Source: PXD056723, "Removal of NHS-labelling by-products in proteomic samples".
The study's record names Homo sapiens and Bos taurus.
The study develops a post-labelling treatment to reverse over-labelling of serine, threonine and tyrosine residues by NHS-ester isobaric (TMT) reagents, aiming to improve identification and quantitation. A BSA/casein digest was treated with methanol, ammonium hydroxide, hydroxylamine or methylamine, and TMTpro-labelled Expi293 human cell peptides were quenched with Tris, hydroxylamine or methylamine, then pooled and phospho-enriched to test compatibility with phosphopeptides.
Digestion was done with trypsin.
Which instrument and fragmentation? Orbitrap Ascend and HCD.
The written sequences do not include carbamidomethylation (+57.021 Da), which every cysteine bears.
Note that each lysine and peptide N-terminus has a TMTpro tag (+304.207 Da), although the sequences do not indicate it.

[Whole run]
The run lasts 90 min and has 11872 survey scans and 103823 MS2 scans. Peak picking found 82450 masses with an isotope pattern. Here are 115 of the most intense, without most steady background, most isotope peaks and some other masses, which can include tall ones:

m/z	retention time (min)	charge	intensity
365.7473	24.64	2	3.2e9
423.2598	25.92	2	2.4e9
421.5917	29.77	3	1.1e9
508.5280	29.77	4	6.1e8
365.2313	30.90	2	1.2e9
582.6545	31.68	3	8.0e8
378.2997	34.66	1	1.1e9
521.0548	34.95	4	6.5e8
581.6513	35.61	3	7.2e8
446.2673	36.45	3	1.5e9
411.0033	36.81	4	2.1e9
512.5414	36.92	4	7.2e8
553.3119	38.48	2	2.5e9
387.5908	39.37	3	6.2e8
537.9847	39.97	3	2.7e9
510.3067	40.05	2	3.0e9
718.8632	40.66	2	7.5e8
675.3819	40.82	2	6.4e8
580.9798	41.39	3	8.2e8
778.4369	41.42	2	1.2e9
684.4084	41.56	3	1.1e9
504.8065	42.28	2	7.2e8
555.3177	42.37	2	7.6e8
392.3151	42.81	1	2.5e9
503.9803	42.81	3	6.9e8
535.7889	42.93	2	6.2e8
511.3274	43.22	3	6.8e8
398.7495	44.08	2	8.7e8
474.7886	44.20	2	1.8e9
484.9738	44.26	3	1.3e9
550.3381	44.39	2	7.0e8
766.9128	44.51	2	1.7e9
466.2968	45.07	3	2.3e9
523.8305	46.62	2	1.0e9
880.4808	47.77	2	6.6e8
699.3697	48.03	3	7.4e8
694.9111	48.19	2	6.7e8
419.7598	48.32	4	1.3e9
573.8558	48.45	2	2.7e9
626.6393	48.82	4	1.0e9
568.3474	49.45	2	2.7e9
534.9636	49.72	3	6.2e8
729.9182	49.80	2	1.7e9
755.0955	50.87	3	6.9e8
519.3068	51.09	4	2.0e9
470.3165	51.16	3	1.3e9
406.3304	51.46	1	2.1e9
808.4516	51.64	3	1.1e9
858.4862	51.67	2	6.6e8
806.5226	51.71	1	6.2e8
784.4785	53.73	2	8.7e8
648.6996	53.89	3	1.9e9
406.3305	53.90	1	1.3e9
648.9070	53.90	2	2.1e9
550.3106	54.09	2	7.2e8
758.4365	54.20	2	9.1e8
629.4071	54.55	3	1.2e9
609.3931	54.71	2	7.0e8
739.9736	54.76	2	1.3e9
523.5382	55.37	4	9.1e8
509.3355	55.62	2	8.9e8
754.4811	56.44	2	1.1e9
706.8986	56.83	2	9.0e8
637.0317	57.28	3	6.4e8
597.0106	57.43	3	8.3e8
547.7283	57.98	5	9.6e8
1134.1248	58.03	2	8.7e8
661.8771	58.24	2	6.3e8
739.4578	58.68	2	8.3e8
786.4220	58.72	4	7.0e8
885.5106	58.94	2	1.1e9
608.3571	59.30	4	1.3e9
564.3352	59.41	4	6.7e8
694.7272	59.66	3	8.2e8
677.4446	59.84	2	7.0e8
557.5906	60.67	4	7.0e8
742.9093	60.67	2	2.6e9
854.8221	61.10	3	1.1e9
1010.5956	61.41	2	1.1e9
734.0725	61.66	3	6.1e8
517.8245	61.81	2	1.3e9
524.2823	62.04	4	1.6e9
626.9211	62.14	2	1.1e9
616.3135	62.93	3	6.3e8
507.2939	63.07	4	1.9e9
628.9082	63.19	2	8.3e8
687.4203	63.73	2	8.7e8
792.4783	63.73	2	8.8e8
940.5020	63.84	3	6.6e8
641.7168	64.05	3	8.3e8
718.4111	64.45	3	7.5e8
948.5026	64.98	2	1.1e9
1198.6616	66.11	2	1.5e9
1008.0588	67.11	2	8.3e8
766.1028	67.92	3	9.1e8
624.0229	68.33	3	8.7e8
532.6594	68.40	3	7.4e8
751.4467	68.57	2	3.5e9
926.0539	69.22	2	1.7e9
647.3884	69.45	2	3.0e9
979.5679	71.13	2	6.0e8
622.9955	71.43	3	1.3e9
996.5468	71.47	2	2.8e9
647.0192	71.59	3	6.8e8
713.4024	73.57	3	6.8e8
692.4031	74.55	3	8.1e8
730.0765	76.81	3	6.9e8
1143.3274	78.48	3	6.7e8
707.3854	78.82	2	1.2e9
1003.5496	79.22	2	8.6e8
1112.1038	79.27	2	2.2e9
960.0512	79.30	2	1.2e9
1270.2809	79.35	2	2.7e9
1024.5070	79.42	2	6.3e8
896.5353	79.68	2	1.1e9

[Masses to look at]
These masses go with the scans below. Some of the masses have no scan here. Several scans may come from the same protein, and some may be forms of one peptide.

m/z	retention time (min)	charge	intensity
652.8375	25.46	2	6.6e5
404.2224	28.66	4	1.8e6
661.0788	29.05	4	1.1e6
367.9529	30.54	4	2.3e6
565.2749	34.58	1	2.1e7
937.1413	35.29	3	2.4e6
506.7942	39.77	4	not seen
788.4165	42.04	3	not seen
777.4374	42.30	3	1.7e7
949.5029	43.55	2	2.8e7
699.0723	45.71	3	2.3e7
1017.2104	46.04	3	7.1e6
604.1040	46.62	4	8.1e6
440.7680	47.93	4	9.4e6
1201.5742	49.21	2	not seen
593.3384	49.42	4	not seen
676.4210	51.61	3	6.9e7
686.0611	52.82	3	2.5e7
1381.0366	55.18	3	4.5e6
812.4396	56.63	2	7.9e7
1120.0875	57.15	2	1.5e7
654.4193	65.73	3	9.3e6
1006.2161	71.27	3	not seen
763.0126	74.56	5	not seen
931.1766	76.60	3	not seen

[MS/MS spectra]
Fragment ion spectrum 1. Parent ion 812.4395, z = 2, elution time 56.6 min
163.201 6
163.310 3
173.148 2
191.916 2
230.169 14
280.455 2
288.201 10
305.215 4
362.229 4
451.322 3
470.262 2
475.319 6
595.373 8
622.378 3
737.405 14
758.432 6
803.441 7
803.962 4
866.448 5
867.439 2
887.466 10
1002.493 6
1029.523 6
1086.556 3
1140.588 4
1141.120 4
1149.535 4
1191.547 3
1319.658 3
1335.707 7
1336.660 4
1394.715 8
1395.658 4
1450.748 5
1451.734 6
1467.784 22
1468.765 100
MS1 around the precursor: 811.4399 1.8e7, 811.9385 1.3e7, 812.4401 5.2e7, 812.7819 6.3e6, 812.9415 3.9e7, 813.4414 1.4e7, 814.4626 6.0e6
Identified fragments: 451.322 [y1], 595.373 [y3], 758.432 [y4], 887.466 [y5], 1002.493 [y6], 362.229 [b1], 475.319 [b2], 622.378 [b3], 737.405 [b4], 866.448 [b5], 1029.523 [b6], 1086.556 [b7], 803.441 [parent-H2O²⁺], 305.215 [intact tag]
Suggested sequence: GLFDEYGSK - secure
Protein: Endoplasmin (HSP90B1, P14625) (or a close relative)

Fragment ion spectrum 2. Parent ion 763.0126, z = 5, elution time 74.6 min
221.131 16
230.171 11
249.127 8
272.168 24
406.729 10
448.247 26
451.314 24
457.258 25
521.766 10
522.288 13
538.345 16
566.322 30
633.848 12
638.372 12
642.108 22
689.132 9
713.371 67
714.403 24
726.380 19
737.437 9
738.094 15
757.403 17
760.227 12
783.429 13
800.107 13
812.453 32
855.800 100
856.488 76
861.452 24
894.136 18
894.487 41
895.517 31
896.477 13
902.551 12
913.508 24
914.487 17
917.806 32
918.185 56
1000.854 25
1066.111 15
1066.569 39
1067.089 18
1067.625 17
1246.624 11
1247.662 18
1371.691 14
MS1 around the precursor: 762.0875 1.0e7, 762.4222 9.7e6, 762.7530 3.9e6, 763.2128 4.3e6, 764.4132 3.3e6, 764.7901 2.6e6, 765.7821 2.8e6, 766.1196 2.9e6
Identified fragments: 451.314 [y1], 538.345 [y2], 895.517 [y5], 448.247 [y5²⁺], 633.848 [y8²⁺], 726.380 [y10²⁺], 522.288 [y11³⁺], 855.800 [y18³⁺], 894.136 [y19³⁺], 566.322 [b3], 812.453 [b5], 913.508 [b6], 1246.624 [b9]
Suggested sequence: GFGFVTFADPASVDKVLGQPHHELDSK - probable
Protein: RNA-binding protein Musashi homolog 2 (MSI2, Q96DH6)

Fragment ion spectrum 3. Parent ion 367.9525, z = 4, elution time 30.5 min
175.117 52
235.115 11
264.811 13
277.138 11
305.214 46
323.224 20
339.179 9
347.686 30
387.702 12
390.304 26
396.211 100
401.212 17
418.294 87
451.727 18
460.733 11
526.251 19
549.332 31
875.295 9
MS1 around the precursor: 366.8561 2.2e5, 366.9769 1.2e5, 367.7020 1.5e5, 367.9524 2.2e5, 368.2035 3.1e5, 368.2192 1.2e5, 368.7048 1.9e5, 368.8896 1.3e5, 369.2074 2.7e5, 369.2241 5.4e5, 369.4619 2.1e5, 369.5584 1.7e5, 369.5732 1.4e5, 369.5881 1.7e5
Identified fragments: 175.117 [y1], 401.212 [y3], 347.686 [y5²⁺], 396.211 [y6²⁺], 460.733 [y7²⁺], 526.251 [y8²⁺], 418.294 [b1], 549.332 [b2], 387.702 [y6-NH3²⁺], 451.727 [y7-H2O²⁺], 235.115 [int PH]
Suggested sequence: LMEPHRPER - secure
Protein: Protein phosphatase 1F (PPM1F, P49593)

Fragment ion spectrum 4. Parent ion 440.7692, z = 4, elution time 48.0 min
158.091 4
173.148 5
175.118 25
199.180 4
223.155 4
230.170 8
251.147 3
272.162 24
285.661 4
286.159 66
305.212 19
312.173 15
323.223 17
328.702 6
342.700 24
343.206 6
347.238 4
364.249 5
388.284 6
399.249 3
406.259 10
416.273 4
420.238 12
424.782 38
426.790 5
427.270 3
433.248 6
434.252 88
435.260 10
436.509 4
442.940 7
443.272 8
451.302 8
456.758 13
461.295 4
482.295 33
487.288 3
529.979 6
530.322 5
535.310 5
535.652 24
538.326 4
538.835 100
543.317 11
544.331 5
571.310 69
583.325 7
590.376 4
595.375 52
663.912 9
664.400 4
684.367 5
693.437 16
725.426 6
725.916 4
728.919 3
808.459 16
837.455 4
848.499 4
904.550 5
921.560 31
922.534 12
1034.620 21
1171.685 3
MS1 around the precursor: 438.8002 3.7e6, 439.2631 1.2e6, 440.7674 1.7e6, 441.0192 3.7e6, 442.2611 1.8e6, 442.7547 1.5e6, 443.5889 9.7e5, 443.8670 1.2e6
Identified fragments: 175.118 [y1], 424.782 [y4²⁺], 482.295 [y5²⁺], 538.835 [y6²⁺], 595.375 [y7²⁺], 663.912 [y8²⁺], 442.940 [y8³⁺], 434.252 [b1], 571.310 [b2], 286.159 [b2²⁺], 342.700 [b3²⁺], 399.249 [b4²⁺], 456.758 [b5²⁺], 158.091 [y1-NH3], 416.273 [y4-NH3²⁺], 530.322 [y6-NH3²⁺], 406.259 [a1], 543.317 [a2], 436.509 [parent-NH3⁴⁺], 223.155 [int HL-CO], 251.147 [int HL], 305.212 [intact tag], 443.272 [y8³⁺+i]
Suggested sequence: EHLLDQLKR - secure
Protein: Kinesin-like protein KIF11 (KIF11, P52732)

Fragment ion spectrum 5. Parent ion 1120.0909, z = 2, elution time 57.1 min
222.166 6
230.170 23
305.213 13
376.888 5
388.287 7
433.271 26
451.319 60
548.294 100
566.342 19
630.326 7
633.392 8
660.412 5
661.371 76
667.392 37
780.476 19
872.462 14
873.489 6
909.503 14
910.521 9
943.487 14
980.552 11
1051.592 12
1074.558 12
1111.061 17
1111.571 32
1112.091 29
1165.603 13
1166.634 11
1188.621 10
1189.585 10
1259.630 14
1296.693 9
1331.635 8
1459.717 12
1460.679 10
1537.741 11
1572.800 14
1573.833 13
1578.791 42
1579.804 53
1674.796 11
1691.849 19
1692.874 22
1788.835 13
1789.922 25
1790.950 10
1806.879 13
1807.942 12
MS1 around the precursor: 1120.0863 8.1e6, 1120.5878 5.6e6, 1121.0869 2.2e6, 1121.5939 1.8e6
Identified fragments: 451.319 [y1], 566.342 [y2], 667.392 [y3], 780.476 [y4], 980.552 [y6], 1051.592 [y7], 1296.693 [y9], 1578.791 [y12], 433.271 [b1], 548.294 [b2], 661.371 [b3], 1074.558 [b7], 1188.621 [b8], 1259.630 [b9], 1459.717 [b11], 1572.800 [b12], 1789.922 [y14-NH3], 633.392 [a3], 1111.571 [parent-NH3²⁺], 305.213 [intact tag], 1579.804 [y12+i]
Suggested sequence: QDLPNAMNAAEITDK - secure
Protein: ADP-ribosylation factor 1 (ARF1, P84077) (or a close relative)

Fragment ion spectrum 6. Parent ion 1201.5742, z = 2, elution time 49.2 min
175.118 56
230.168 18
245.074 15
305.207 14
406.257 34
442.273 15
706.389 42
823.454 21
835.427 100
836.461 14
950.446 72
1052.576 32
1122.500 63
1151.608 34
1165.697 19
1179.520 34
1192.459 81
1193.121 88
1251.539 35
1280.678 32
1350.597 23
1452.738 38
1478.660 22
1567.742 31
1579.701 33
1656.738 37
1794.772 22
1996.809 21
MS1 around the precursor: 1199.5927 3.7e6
Identified fragments: 175.118 [y1], 706.389 [y6], 835.427 [y7], 950.446 [y8], 1122.500 [y10], 1251.539 [y11], 1350.597 [y12], 1478.660 [y13], 1579.701 [y14], 1794.772 [y16], 406.257 [b1], 823.454 [b5], 1151.608 [b8], 1280.678 [b9], 1452.738 [b11], 1567.742 [b12], 245.074 [int DE]
Suggested sequence: TTTTNTQVEGDDEAAFLER - secure
Protein: Caldesmon (CALD1, Q05682)

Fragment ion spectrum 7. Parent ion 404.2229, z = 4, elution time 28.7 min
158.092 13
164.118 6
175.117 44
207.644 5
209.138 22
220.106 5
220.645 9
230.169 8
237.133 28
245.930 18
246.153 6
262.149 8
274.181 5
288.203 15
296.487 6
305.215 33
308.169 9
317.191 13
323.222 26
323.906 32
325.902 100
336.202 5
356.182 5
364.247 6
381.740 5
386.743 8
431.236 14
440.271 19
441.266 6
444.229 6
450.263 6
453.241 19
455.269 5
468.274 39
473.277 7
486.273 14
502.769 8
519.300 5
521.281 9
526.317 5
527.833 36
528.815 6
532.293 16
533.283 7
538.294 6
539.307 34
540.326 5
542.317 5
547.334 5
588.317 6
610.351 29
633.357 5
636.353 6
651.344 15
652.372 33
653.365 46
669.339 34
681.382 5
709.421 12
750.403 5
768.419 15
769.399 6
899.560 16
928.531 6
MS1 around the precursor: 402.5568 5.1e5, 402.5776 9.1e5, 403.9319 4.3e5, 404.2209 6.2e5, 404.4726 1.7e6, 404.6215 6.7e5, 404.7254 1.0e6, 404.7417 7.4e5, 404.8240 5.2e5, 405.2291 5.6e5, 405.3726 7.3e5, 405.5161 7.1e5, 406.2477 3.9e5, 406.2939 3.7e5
Identified fragments: 175.117 [y1], 246.153 [y2], 317.191 [y3], 431.236 [y4], 532.293 [y5], 669.339 [y6], 768.419 [y7], 453.241 [y8²⁺], 502.769 [y9²⁺], 538.294 [y10²⁺], 468.274 [b1], 539.307 [b2], 610.351 [b3], 709.421 [b4], 473.277 [b6²⁺], 158.092 [y1-NH3], 651.344 [y6-H2O], 750.403 [y7-H2O], 444.229 [y8-H2O²⁺], 308.169 [int AVH], 336.202 [int VHV], 305.215 [intact tag]
Suggested sequence: YAAVHVHTNAAR - secure
Protein: Protein phosphatase 1F (PPM1F, P49593)

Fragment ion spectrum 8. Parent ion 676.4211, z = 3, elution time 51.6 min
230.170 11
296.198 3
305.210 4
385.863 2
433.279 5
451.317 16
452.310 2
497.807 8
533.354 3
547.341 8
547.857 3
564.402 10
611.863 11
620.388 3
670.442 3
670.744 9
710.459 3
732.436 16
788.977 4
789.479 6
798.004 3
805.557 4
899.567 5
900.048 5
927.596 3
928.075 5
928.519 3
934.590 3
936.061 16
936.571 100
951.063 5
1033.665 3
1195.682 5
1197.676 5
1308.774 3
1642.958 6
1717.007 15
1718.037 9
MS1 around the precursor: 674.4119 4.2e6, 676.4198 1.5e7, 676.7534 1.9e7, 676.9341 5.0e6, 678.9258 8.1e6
Identified fragments: 451.317 [y1], 564.402 [y2], 805.557 [y4], 934.590 [y5], 1033.665 [y6], 798.004 [y8²⁺], 433.279 [b1], 497.807 [b3²⁺], 547.341 [b4²⁺], 611.863 [b5²⁺], 732.436 [b7²⁺], 788.977 [b8²⁺], 789.479 [y8-NH3²⁺], 670.744 [parent-NH3³⁺]
Suggested sequence: QKEVEQLIK - secure
Protein: Proteasome subunit alpha type-4 (PSMA4, P25789)

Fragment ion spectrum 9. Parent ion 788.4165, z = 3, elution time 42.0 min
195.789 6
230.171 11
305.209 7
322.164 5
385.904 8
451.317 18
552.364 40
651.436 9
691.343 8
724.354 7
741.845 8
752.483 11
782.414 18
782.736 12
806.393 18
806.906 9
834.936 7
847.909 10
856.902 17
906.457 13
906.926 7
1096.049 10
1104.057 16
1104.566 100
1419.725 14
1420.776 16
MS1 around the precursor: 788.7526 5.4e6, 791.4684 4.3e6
Identified fragments: 451.317 [y1], 552.364 [y2], 651.436 [y3], 752.483 [y4], 691.343 [b8²⁺], 806.393 [b10²⁺], 856.902 [b11²⁺], 906.457 [b12²⁺], 847.909 [b11-H2O²⁺], 782.414 [parent-H2O³⁺], 782.736 [parent-NH3³⁺]
Suggested sequence: QERYEIEETETVTK - probable
Protein: Caldesmon (CALD1, Q05682)

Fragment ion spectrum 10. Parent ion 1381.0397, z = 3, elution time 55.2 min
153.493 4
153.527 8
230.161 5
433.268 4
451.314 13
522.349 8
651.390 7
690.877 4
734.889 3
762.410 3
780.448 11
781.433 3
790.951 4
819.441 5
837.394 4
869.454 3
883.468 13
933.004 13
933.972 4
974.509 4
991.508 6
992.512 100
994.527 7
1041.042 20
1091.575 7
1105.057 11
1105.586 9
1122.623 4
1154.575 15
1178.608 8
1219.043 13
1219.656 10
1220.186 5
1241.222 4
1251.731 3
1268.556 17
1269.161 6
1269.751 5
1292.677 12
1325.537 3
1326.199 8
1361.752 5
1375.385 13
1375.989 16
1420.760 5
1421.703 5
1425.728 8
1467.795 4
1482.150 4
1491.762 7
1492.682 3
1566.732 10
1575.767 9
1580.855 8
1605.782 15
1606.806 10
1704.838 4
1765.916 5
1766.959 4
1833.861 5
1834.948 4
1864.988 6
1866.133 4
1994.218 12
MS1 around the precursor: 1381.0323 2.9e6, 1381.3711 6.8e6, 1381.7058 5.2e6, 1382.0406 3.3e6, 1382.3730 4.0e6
Identified fragments: 451.314 [y1], 522.349 [y2], 651.390 [y3], 992.512 [y6], 1091.575 [y7], 1178.608 [y8], 1491.762 [y11], 1605.782 [y12], 1704.838 [y13], 433.268 [b1], 690.877 [b6²⁺], 1467.795 [b7], 1580.855 [b8], 819.441 [b9²⁺], 1765.916 [b10], 883.468 [b10²⁺], 1864.988 [b11], 933.004 [b11²⁺], 1041.042 [b13²⁺], 1105.057 [b14²⁺], 762.410 [y4-H2O], 974.509 [y6-H2O]
Suggested sequence: QKQEEESLGQVTDQVEVNAQNSVPDEEAK - secure
Protein: Caldesmon (CALD1, Q05682)

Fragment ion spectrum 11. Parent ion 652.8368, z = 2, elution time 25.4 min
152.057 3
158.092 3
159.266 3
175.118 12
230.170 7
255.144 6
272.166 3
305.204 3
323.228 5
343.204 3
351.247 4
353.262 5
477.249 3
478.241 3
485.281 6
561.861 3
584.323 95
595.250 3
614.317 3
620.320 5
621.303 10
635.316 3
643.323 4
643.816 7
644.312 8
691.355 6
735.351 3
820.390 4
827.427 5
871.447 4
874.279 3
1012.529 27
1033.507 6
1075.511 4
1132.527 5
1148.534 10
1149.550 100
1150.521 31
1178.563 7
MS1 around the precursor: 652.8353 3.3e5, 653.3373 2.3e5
Identified fragments: 175.118 [y1], 272.166 [y2], 343.204 [y3], 485.281 [y5], 614.317 [y6], 691.355 [b3], 820.390 [b4], 1033.507 [b7], 158.092 [y1-NH3], 255.144 [y2-NH3]
Suggested sequence: EQEEAAAPR - probable
Protein: Exocyst complex component 8 (EXOC8, Q8IYI6)

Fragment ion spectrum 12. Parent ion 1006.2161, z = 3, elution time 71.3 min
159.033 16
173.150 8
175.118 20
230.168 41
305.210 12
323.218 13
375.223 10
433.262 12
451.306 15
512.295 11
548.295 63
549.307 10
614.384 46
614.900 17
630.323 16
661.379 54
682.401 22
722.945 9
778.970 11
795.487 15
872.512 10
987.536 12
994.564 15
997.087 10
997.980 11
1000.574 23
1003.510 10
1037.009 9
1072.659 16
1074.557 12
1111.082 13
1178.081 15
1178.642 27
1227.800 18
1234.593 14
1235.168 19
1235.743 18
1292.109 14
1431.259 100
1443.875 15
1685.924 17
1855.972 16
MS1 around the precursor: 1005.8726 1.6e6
Identified fragments: 175.118 [y1], 512.295 [y4], 682.401 [y6], 795.487 [y7], 1227.800 [y8], 614.384 [y8²⁺], 1443.875 [y10], 778.970 [y11²⁺], 548.295 [b2], 661.379 [b3], 1074.557 [b7], 1111.082 [b15²⁺]
Suggested sequence: QDLPNAMNAAEITDKLGLHSLR via the M+1 peak - probable
Protein: ADP-ribosylation factor 1 (ARF1, P84077) (or a close relative)

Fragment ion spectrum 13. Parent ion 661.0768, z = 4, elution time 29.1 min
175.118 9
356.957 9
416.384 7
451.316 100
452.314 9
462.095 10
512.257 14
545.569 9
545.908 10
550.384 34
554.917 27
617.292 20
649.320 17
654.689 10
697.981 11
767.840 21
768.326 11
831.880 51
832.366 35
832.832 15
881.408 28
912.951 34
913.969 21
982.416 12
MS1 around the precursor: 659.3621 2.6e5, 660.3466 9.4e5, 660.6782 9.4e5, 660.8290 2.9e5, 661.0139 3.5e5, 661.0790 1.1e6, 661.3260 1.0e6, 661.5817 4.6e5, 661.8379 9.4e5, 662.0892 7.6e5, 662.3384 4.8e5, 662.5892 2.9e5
Identified fragments: 451.316 [y1], 550.384 [y2], 617.292 [b8²⁺], 767.840 [b11²⁺], 831.880 [b12²⁺], 554.917 [b12³⁺], 881.408 [b13²⁺], 982.416 [b15²⁺], 697.981 [b16³⁺]
Suggested sequence: AHQDNPHEGEDQVSDQVK - probable
Protein: Max-like protein X (MLX, Q9UH92)

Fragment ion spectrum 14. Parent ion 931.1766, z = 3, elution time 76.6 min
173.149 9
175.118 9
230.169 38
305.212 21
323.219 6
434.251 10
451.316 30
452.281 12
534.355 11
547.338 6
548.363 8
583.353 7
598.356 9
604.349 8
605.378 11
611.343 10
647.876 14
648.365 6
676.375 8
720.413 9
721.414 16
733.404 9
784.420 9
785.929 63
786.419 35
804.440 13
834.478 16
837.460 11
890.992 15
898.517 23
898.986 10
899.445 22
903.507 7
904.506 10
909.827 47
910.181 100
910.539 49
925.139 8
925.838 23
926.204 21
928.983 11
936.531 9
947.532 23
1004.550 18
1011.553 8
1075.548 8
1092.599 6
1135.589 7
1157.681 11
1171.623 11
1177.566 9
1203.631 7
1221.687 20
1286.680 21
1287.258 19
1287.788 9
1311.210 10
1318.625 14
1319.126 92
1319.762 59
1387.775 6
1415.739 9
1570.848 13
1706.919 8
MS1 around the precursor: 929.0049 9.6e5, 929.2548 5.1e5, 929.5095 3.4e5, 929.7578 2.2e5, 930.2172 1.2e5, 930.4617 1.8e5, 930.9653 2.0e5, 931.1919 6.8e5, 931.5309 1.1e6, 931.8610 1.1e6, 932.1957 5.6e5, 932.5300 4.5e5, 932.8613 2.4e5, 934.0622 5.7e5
Identified fragments: 451.316 [y1], 598.356 [y2], 784.420 [y3], 1011.553 [y5], 1221.687 [y7], 611.343 [y7²⁺], 434.251 [b1], 604.349 [b3], 733.404 [b4], 583.353 [b5²⁺], 647.876 [b6²⁺], 721.414 [b7²⁺], 1570.848 [b8], 785.929 [b8²⁺], 890.992 [b10²⁺], 947.532 [b11²⁺], 1004.550 [b12²⁺], 534.355 [y2-CH4SO], 834.478 [y4-CH4SO], 305.212 [intact tag]
Suggested sequence: EAVEKEFEPLLNWM(ox)K - secure
Protein: Endoplasmin (HSP90B1, P14625)

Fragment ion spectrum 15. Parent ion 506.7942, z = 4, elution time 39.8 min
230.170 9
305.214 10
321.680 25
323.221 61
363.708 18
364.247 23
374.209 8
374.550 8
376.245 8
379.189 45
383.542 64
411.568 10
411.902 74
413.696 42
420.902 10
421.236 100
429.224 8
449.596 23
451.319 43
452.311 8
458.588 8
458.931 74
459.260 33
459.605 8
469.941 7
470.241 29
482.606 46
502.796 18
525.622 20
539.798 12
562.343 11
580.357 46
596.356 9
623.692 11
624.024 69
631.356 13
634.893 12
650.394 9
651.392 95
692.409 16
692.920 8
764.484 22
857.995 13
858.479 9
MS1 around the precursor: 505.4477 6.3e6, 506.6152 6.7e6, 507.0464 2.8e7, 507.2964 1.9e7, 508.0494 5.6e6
Identified fragments: nothing assigned
Suggested sequence: unknown

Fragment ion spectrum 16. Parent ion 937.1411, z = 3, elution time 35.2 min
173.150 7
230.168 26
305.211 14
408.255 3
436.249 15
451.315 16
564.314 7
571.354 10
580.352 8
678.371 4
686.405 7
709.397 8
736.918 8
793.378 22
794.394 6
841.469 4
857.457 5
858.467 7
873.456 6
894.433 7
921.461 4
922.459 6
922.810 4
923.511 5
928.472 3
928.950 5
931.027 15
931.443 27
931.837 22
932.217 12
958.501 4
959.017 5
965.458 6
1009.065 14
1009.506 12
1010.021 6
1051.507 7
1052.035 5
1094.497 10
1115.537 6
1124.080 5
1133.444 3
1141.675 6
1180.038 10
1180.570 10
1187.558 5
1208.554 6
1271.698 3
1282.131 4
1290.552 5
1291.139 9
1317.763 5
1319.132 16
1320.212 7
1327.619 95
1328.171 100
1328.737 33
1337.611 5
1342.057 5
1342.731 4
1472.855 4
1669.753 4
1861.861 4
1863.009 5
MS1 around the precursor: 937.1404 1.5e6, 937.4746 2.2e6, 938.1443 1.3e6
Identified fragments: 451.315 [y1], 580.352 [y2], 709.397 [y3], 571.354 [y4²⁺], 686.405 [y6²⁺], 1472.855 [y7], 736.918 [y7²⁺], 858.467 [y9²⁺], 958.501 [y11²⁺], 436.249 [b1], 564.314 [b2], 793.378 [b4], 894.433 [b5], 965.458 [b6], 1094.497 [b7], 1208.554 [b8], 1337.611 [b9], 1115.537 [b14²⁺], 1180.038 [b15²⁺], 408.255 [a1], 305.211 [intact tag]
Suggested sequence: MQNDTAENETTEKEEK - secure
Protein: Caldesmon (CALD1, Q05682)

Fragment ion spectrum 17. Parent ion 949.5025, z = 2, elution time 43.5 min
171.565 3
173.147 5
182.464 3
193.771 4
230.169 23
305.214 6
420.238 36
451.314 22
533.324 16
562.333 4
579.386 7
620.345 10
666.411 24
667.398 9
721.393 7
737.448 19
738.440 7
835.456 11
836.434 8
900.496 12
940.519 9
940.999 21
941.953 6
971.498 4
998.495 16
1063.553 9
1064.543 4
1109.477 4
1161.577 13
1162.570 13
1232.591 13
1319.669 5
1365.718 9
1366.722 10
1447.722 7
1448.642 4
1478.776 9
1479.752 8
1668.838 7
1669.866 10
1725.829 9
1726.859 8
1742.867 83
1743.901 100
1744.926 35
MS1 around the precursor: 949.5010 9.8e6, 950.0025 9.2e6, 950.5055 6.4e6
Identified fragments: 451.314 [y1], 579.386 [y2], 666.411 [y3], 737.448 [y4], 900.496 [y5], 1365.718 [y9], 1478.776 [y10], 420.238 [b1], 533.324 [b2], 620.345 [b3], 721.393 [b4], 835.456 [b5], 998.495 [b6], 1161.577 [b7], 1232.591 [b8], 1319.669 [b9], 1447.722 [b10], 940.519 [parent-H2O²⁺], 940.999 [parent-NH3²⁺], 305.214 [intact tag], 1162.570 [b7+i], 1366.722 [y9+i]
Suggested sequence: DISTNYYASQK - secure
Protein: Endoplasmin (HSP90B1, P14625)

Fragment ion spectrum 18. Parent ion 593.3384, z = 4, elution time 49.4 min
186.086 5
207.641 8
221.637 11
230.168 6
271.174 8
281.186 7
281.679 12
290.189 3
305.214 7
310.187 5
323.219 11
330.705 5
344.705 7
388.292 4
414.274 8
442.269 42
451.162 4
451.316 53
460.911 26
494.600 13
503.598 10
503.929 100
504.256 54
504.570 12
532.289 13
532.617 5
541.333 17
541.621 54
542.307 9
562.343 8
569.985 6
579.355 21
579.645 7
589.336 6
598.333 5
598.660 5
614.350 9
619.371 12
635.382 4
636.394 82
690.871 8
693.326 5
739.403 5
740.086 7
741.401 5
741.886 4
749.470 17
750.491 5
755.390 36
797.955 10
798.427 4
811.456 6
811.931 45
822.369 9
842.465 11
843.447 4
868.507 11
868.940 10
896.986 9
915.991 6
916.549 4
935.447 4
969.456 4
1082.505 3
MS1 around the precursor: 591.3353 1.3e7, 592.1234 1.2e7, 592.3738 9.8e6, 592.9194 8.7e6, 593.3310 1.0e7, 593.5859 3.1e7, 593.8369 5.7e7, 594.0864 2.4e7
Identified fragments: 451.316 [y1], 636.394 [y3], 749.470 [y4], 442.269 [b1], 221.637 [b1²⁺], 541.333 [b2], 271.174 [b2²⁺], 619.371 [y3-NH3], 310.187 [y3-NH3²⁺], 915.991 [b11-H2O²⁺], 414.274 [a1], 635.382 [int MKA], 305.214 [intact tag]
Suggested sequence: HVAMEMKADINAK - probable
Protein: Adenylate cyclase type 5 (ADCY5, O95622)

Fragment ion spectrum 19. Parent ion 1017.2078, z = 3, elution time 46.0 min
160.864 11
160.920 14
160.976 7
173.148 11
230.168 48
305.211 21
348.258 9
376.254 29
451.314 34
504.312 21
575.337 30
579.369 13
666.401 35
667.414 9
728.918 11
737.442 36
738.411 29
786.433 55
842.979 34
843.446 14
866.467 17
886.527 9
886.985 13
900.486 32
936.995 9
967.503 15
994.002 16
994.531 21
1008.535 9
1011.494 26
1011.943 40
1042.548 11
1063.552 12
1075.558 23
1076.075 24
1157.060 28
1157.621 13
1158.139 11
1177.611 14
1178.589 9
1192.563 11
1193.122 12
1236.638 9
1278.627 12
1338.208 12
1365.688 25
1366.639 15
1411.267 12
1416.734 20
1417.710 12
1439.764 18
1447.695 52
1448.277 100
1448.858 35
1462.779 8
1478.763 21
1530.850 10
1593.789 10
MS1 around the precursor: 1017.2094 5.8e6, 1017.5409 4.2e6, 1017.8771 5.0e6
Relative to scan 17, the neutral mass is about 1151.61 Da heavier. Shared peaks include that scan's y1, y3, y4, y5, y9 and y10.
Identified fragments: 451.314 [y1], 579.369 [y2], 666.401 [y3], 737.442 [y4], 900.486 [y5], 1063.552 [y6], 1177.611 [y7], 1365.688 [y9], 1478.763 [y10], 1593.789 [y11], 376.254 [b1], 504.312 [b2], 575.337 [b3], 738.411 [b4], 866.467 [b5], 967.503 [b6], 728.918 [b8²⁺], 786.433 [b9²⁺], 842.979 [b10²⁺], 936.995 [b12²⁺], 1075.558 [b14²⁺], 348.258 [a1], 305.211 [intact tag]
Suggested sequence: AQAYQTGKDISTNYYASQK - secure
Protein: Endoplasmin (HSP90B1, P14625)

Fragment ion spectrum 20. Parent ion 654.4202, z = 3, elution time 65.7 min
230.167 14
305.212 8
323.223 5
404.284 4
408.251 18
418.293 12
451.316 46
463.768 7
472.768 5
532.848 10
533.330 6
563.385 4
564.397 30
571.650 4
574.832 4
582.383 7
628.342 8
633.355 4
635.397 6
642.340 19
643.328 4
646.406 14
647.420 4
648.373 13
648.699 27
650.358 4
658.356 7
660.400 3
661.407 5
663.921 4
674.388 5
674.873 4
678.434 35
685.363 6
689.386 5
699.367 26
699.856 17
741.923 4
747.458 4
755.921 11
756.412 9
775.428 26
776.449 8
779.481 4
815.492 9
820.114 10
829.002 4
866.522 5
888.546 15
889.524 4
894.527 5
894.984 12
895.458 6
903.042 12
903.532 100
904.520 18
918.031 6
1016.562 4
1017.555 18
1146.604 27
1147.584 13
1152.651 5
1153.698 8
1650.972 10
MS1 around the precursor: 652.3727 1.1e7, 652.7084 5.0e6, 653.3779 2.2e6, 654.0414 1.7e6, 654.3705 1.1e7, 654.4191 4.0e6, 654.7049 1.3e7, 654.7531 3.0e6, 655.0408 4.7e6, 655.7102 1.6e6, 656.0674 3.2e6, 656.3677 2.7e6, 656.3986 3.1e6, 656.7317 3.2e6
Identified fragments: 451.316 [y1], 564.397 [y2], 779.481 [y8²⁺], 404.284 [b1], 532.848 [b4²⁺], 582.383 [b5²⁺], 663.921 [b6²⁺], 747.458 [b8-NH3²⁺], 305.212 [intact tag]
Suggested sequence: VLKDVYALK - probable
Protein: Ribosome production factor 2 homolog (RPF2, Q9H7B2)

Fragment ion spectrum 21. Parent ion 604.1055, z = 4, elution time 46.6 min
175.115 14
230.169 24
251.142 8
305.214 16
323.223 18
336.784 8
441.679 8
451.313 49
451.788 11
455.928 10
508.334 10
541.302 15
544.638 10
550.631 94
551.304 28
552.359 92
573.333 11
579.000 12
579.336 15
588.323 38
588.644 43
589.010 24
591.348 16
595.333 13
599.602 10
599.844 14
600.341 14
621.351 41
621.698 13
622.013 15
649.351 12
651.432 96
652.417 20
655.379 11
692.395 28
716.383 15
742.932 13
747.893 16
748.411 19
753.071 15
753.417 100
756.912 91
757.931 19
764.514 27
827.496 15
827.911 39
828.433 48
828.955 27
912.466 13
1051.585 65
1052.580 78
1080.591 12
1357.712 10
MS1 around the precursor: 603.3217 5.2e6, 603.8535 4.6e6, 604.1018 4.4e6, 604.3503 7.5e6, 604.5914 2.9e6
Identified fragments: 451.313 [y1], 552.359 [y2], 651.432 [y3], 764.514 [y4], 591.348 [b5²⁺], 692.395 [b7²⁺], 756.912 [b8²⁺], 550.631 [b9³⁺], 588.323 [b10³⁺], 621.351 [b11³⁺], 748.411 [b8-NH3²⁺], 599.602 [parent-H2O⁴⁺], 599.844 [parent-NH3⁴⁺]
Suggested sequence: SKVEETTEHLVTK - secure
Protein: Kinesin-like protein KIF11 (KIF11, P52732)

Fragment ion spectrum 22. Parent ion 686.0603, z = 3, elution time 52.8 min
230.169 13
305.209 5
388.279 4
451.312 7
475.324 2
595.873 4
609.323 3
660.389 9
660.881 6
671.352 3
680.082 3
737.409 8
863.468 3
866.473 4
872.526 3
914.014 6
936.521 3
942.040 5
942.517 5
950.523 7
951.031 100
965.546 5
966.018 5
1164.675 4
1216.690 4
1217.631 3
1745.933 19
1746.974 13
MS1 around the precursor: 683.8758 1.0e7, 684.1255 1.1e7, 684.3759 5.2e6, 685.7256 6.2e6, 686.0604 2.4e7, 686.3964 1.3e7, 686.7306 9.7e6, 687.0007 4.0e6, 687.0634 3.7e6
Against scan 1, this peptide measures about 432.29 Da heavier. Shared peaks include scan 1's b2, b4 and y1.
Identified fragments: 451.312 [y1], 595.873 [y5²⁺], 660.389 [y6²⁺], 475.324 [b2], 737.409 [b4], 866.473 [b5]
Suggested sequence: GLFDEYGSKK - probable
Protein: Endoplasmin (HSP90B1, P14625) (or a close relative)

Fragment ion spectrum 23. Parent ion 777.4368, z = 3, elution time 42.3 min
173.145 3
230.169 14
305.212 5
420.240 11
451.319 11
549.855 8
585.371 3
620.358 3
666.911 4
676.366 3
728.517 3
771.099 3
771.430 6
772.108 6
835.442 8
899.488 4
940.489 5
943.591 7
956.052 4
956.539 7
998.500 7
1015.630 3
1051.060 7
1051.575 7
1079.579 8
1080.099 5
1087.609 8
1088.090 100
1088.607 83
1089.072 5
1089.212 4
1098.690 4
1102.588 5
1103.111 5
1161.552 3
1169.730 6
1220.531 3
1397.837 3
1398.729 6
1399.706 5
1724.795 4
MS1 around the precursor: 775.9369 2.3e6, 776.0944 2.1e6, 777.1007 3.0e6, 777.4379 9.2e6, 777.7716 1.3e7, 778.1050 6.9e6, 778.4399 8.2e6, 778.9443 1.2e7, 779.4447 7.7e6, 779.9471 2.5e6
Against scan 17, the neutral mass is about 432.30 Da heavier. Recurring here: that scan's b1, b3, b5, b6, b7 and y1. Shifted by that mass: scan 17's y3 to 1098.690 (y4 here), y4 to 1169.730 (y5 here).
Identified fragments: 451.319 [y1], 1098.690 [y4], 549.855 [y4²⁺], 1169.730 [y5], 585.371 [y5²⁺], 666.911 [y6²⁺], 899.488 [y10²⁺], 956.052 [y11²⁺], 420.240 [b1], 620.358 [b3], 835.442 [b5], 998.500 [b6], 1161.552 [b7], 940.489 [b11²⁺], 771.430 [parent-H2O³⁺], 305.212 [intact tag]
Suggested sequence: DISTNYYASQKK - secure
Protein: Endoplasmin (HSP90B1, P14625)

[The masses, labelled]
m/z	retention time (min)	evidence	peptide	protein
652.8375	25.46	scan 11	EQEEAAAPR	EXOC8
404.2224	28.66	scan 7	YAAVHVHTNAAR	PPM1F
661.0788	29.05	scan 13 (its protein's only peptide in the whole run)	AHQDNPHEGEDQVSDQVK	MLX (rests on one peptide)
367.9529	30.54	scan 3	LMEPHRPER	PPM1F
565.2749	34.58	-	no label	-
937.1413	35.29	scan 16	MQNDTAENETTEKEEK	CALD1
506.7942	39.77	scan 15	no label	-
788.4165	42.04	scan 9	QERYEIEETETVTK	CALD1
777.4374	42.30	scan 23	DISTNYYASQKK	HSP90B1
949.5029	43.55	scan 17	DISTNYYASQK	HSP90B1
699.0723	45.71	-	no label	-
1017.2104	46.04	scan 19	AQAYQTGKDISTNYYASQK	HSP90B1
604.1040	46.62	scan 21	SKVEETTEHLVTK	KIF11
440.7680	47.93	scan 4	EHLLDQLKR	KIF11
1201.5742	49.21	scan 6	TTTTNTQVEGDDEAAFLER	CALD1
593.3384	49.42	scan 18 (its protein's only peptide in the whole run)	HVAMEMKADINAK	ADCY5 (rests on one peptide)
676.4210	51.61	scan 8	QKEVEQLIK	PSMA4
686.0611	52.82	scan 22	GLFDEYGSKK	HSP90B1 (or a close relative)
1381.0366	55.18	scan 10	QKQEEESLGQVTDQVEVNAQNSVPDEEAK	CALD1
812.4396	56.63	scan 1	GLFDEYGSK	HSP90B1 (or a close relative)
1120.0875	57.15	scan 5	QDLPNAMNAAEITDK	ARF1 (or a close relative)
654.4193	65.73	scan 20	VLKDVYALK	RPF2
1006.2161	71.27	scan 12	QDLPNAMNAAEITDKLGLHSLR via the M+1 peak	ARF1 (or a close relative)
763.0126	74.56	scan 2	GFGFVTFADPASVDKVLGQPHHELDSK	MSI2
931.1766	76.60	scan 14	EAVEKEFEPLLNWM(ox)K	HSP90B1

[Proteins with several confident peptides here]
- Scans 1, 14, 17, 19, 22 and 23: 6 peptides of Endoplasmin (HSP90B1, P14625). These scans cover residues 396-405, 609-623 and 664-683 of its 803 residues. 2 of the peptides could also come from a close relative.
- Scans 3 and 7: 2 peptides of Protein phosphatase 1F (PPM1F, P49593). These scans cover residues 208-219 and 288-296 of its 454 residues.
- Scans 4 and 21: 2 peptides of Kinesin-like protein KIF11 (KIF11, P52732). These scans cover residues 945-953 and 1033-1045 of its 1056 residues.
- Scans 5 and 12: 2 peptides of ADP-ribosylation factor 1 (ARF1, P84077). These scans cover residues 128-149 of its 181 residues. Each could also come from a close relative.
- Scans 6, 9, 10 and 16: 4 peptides of Caldesmon (CALD1, Q05682). These scans cover residues 52-99, 137-152 and 157-170 of its 793 residues.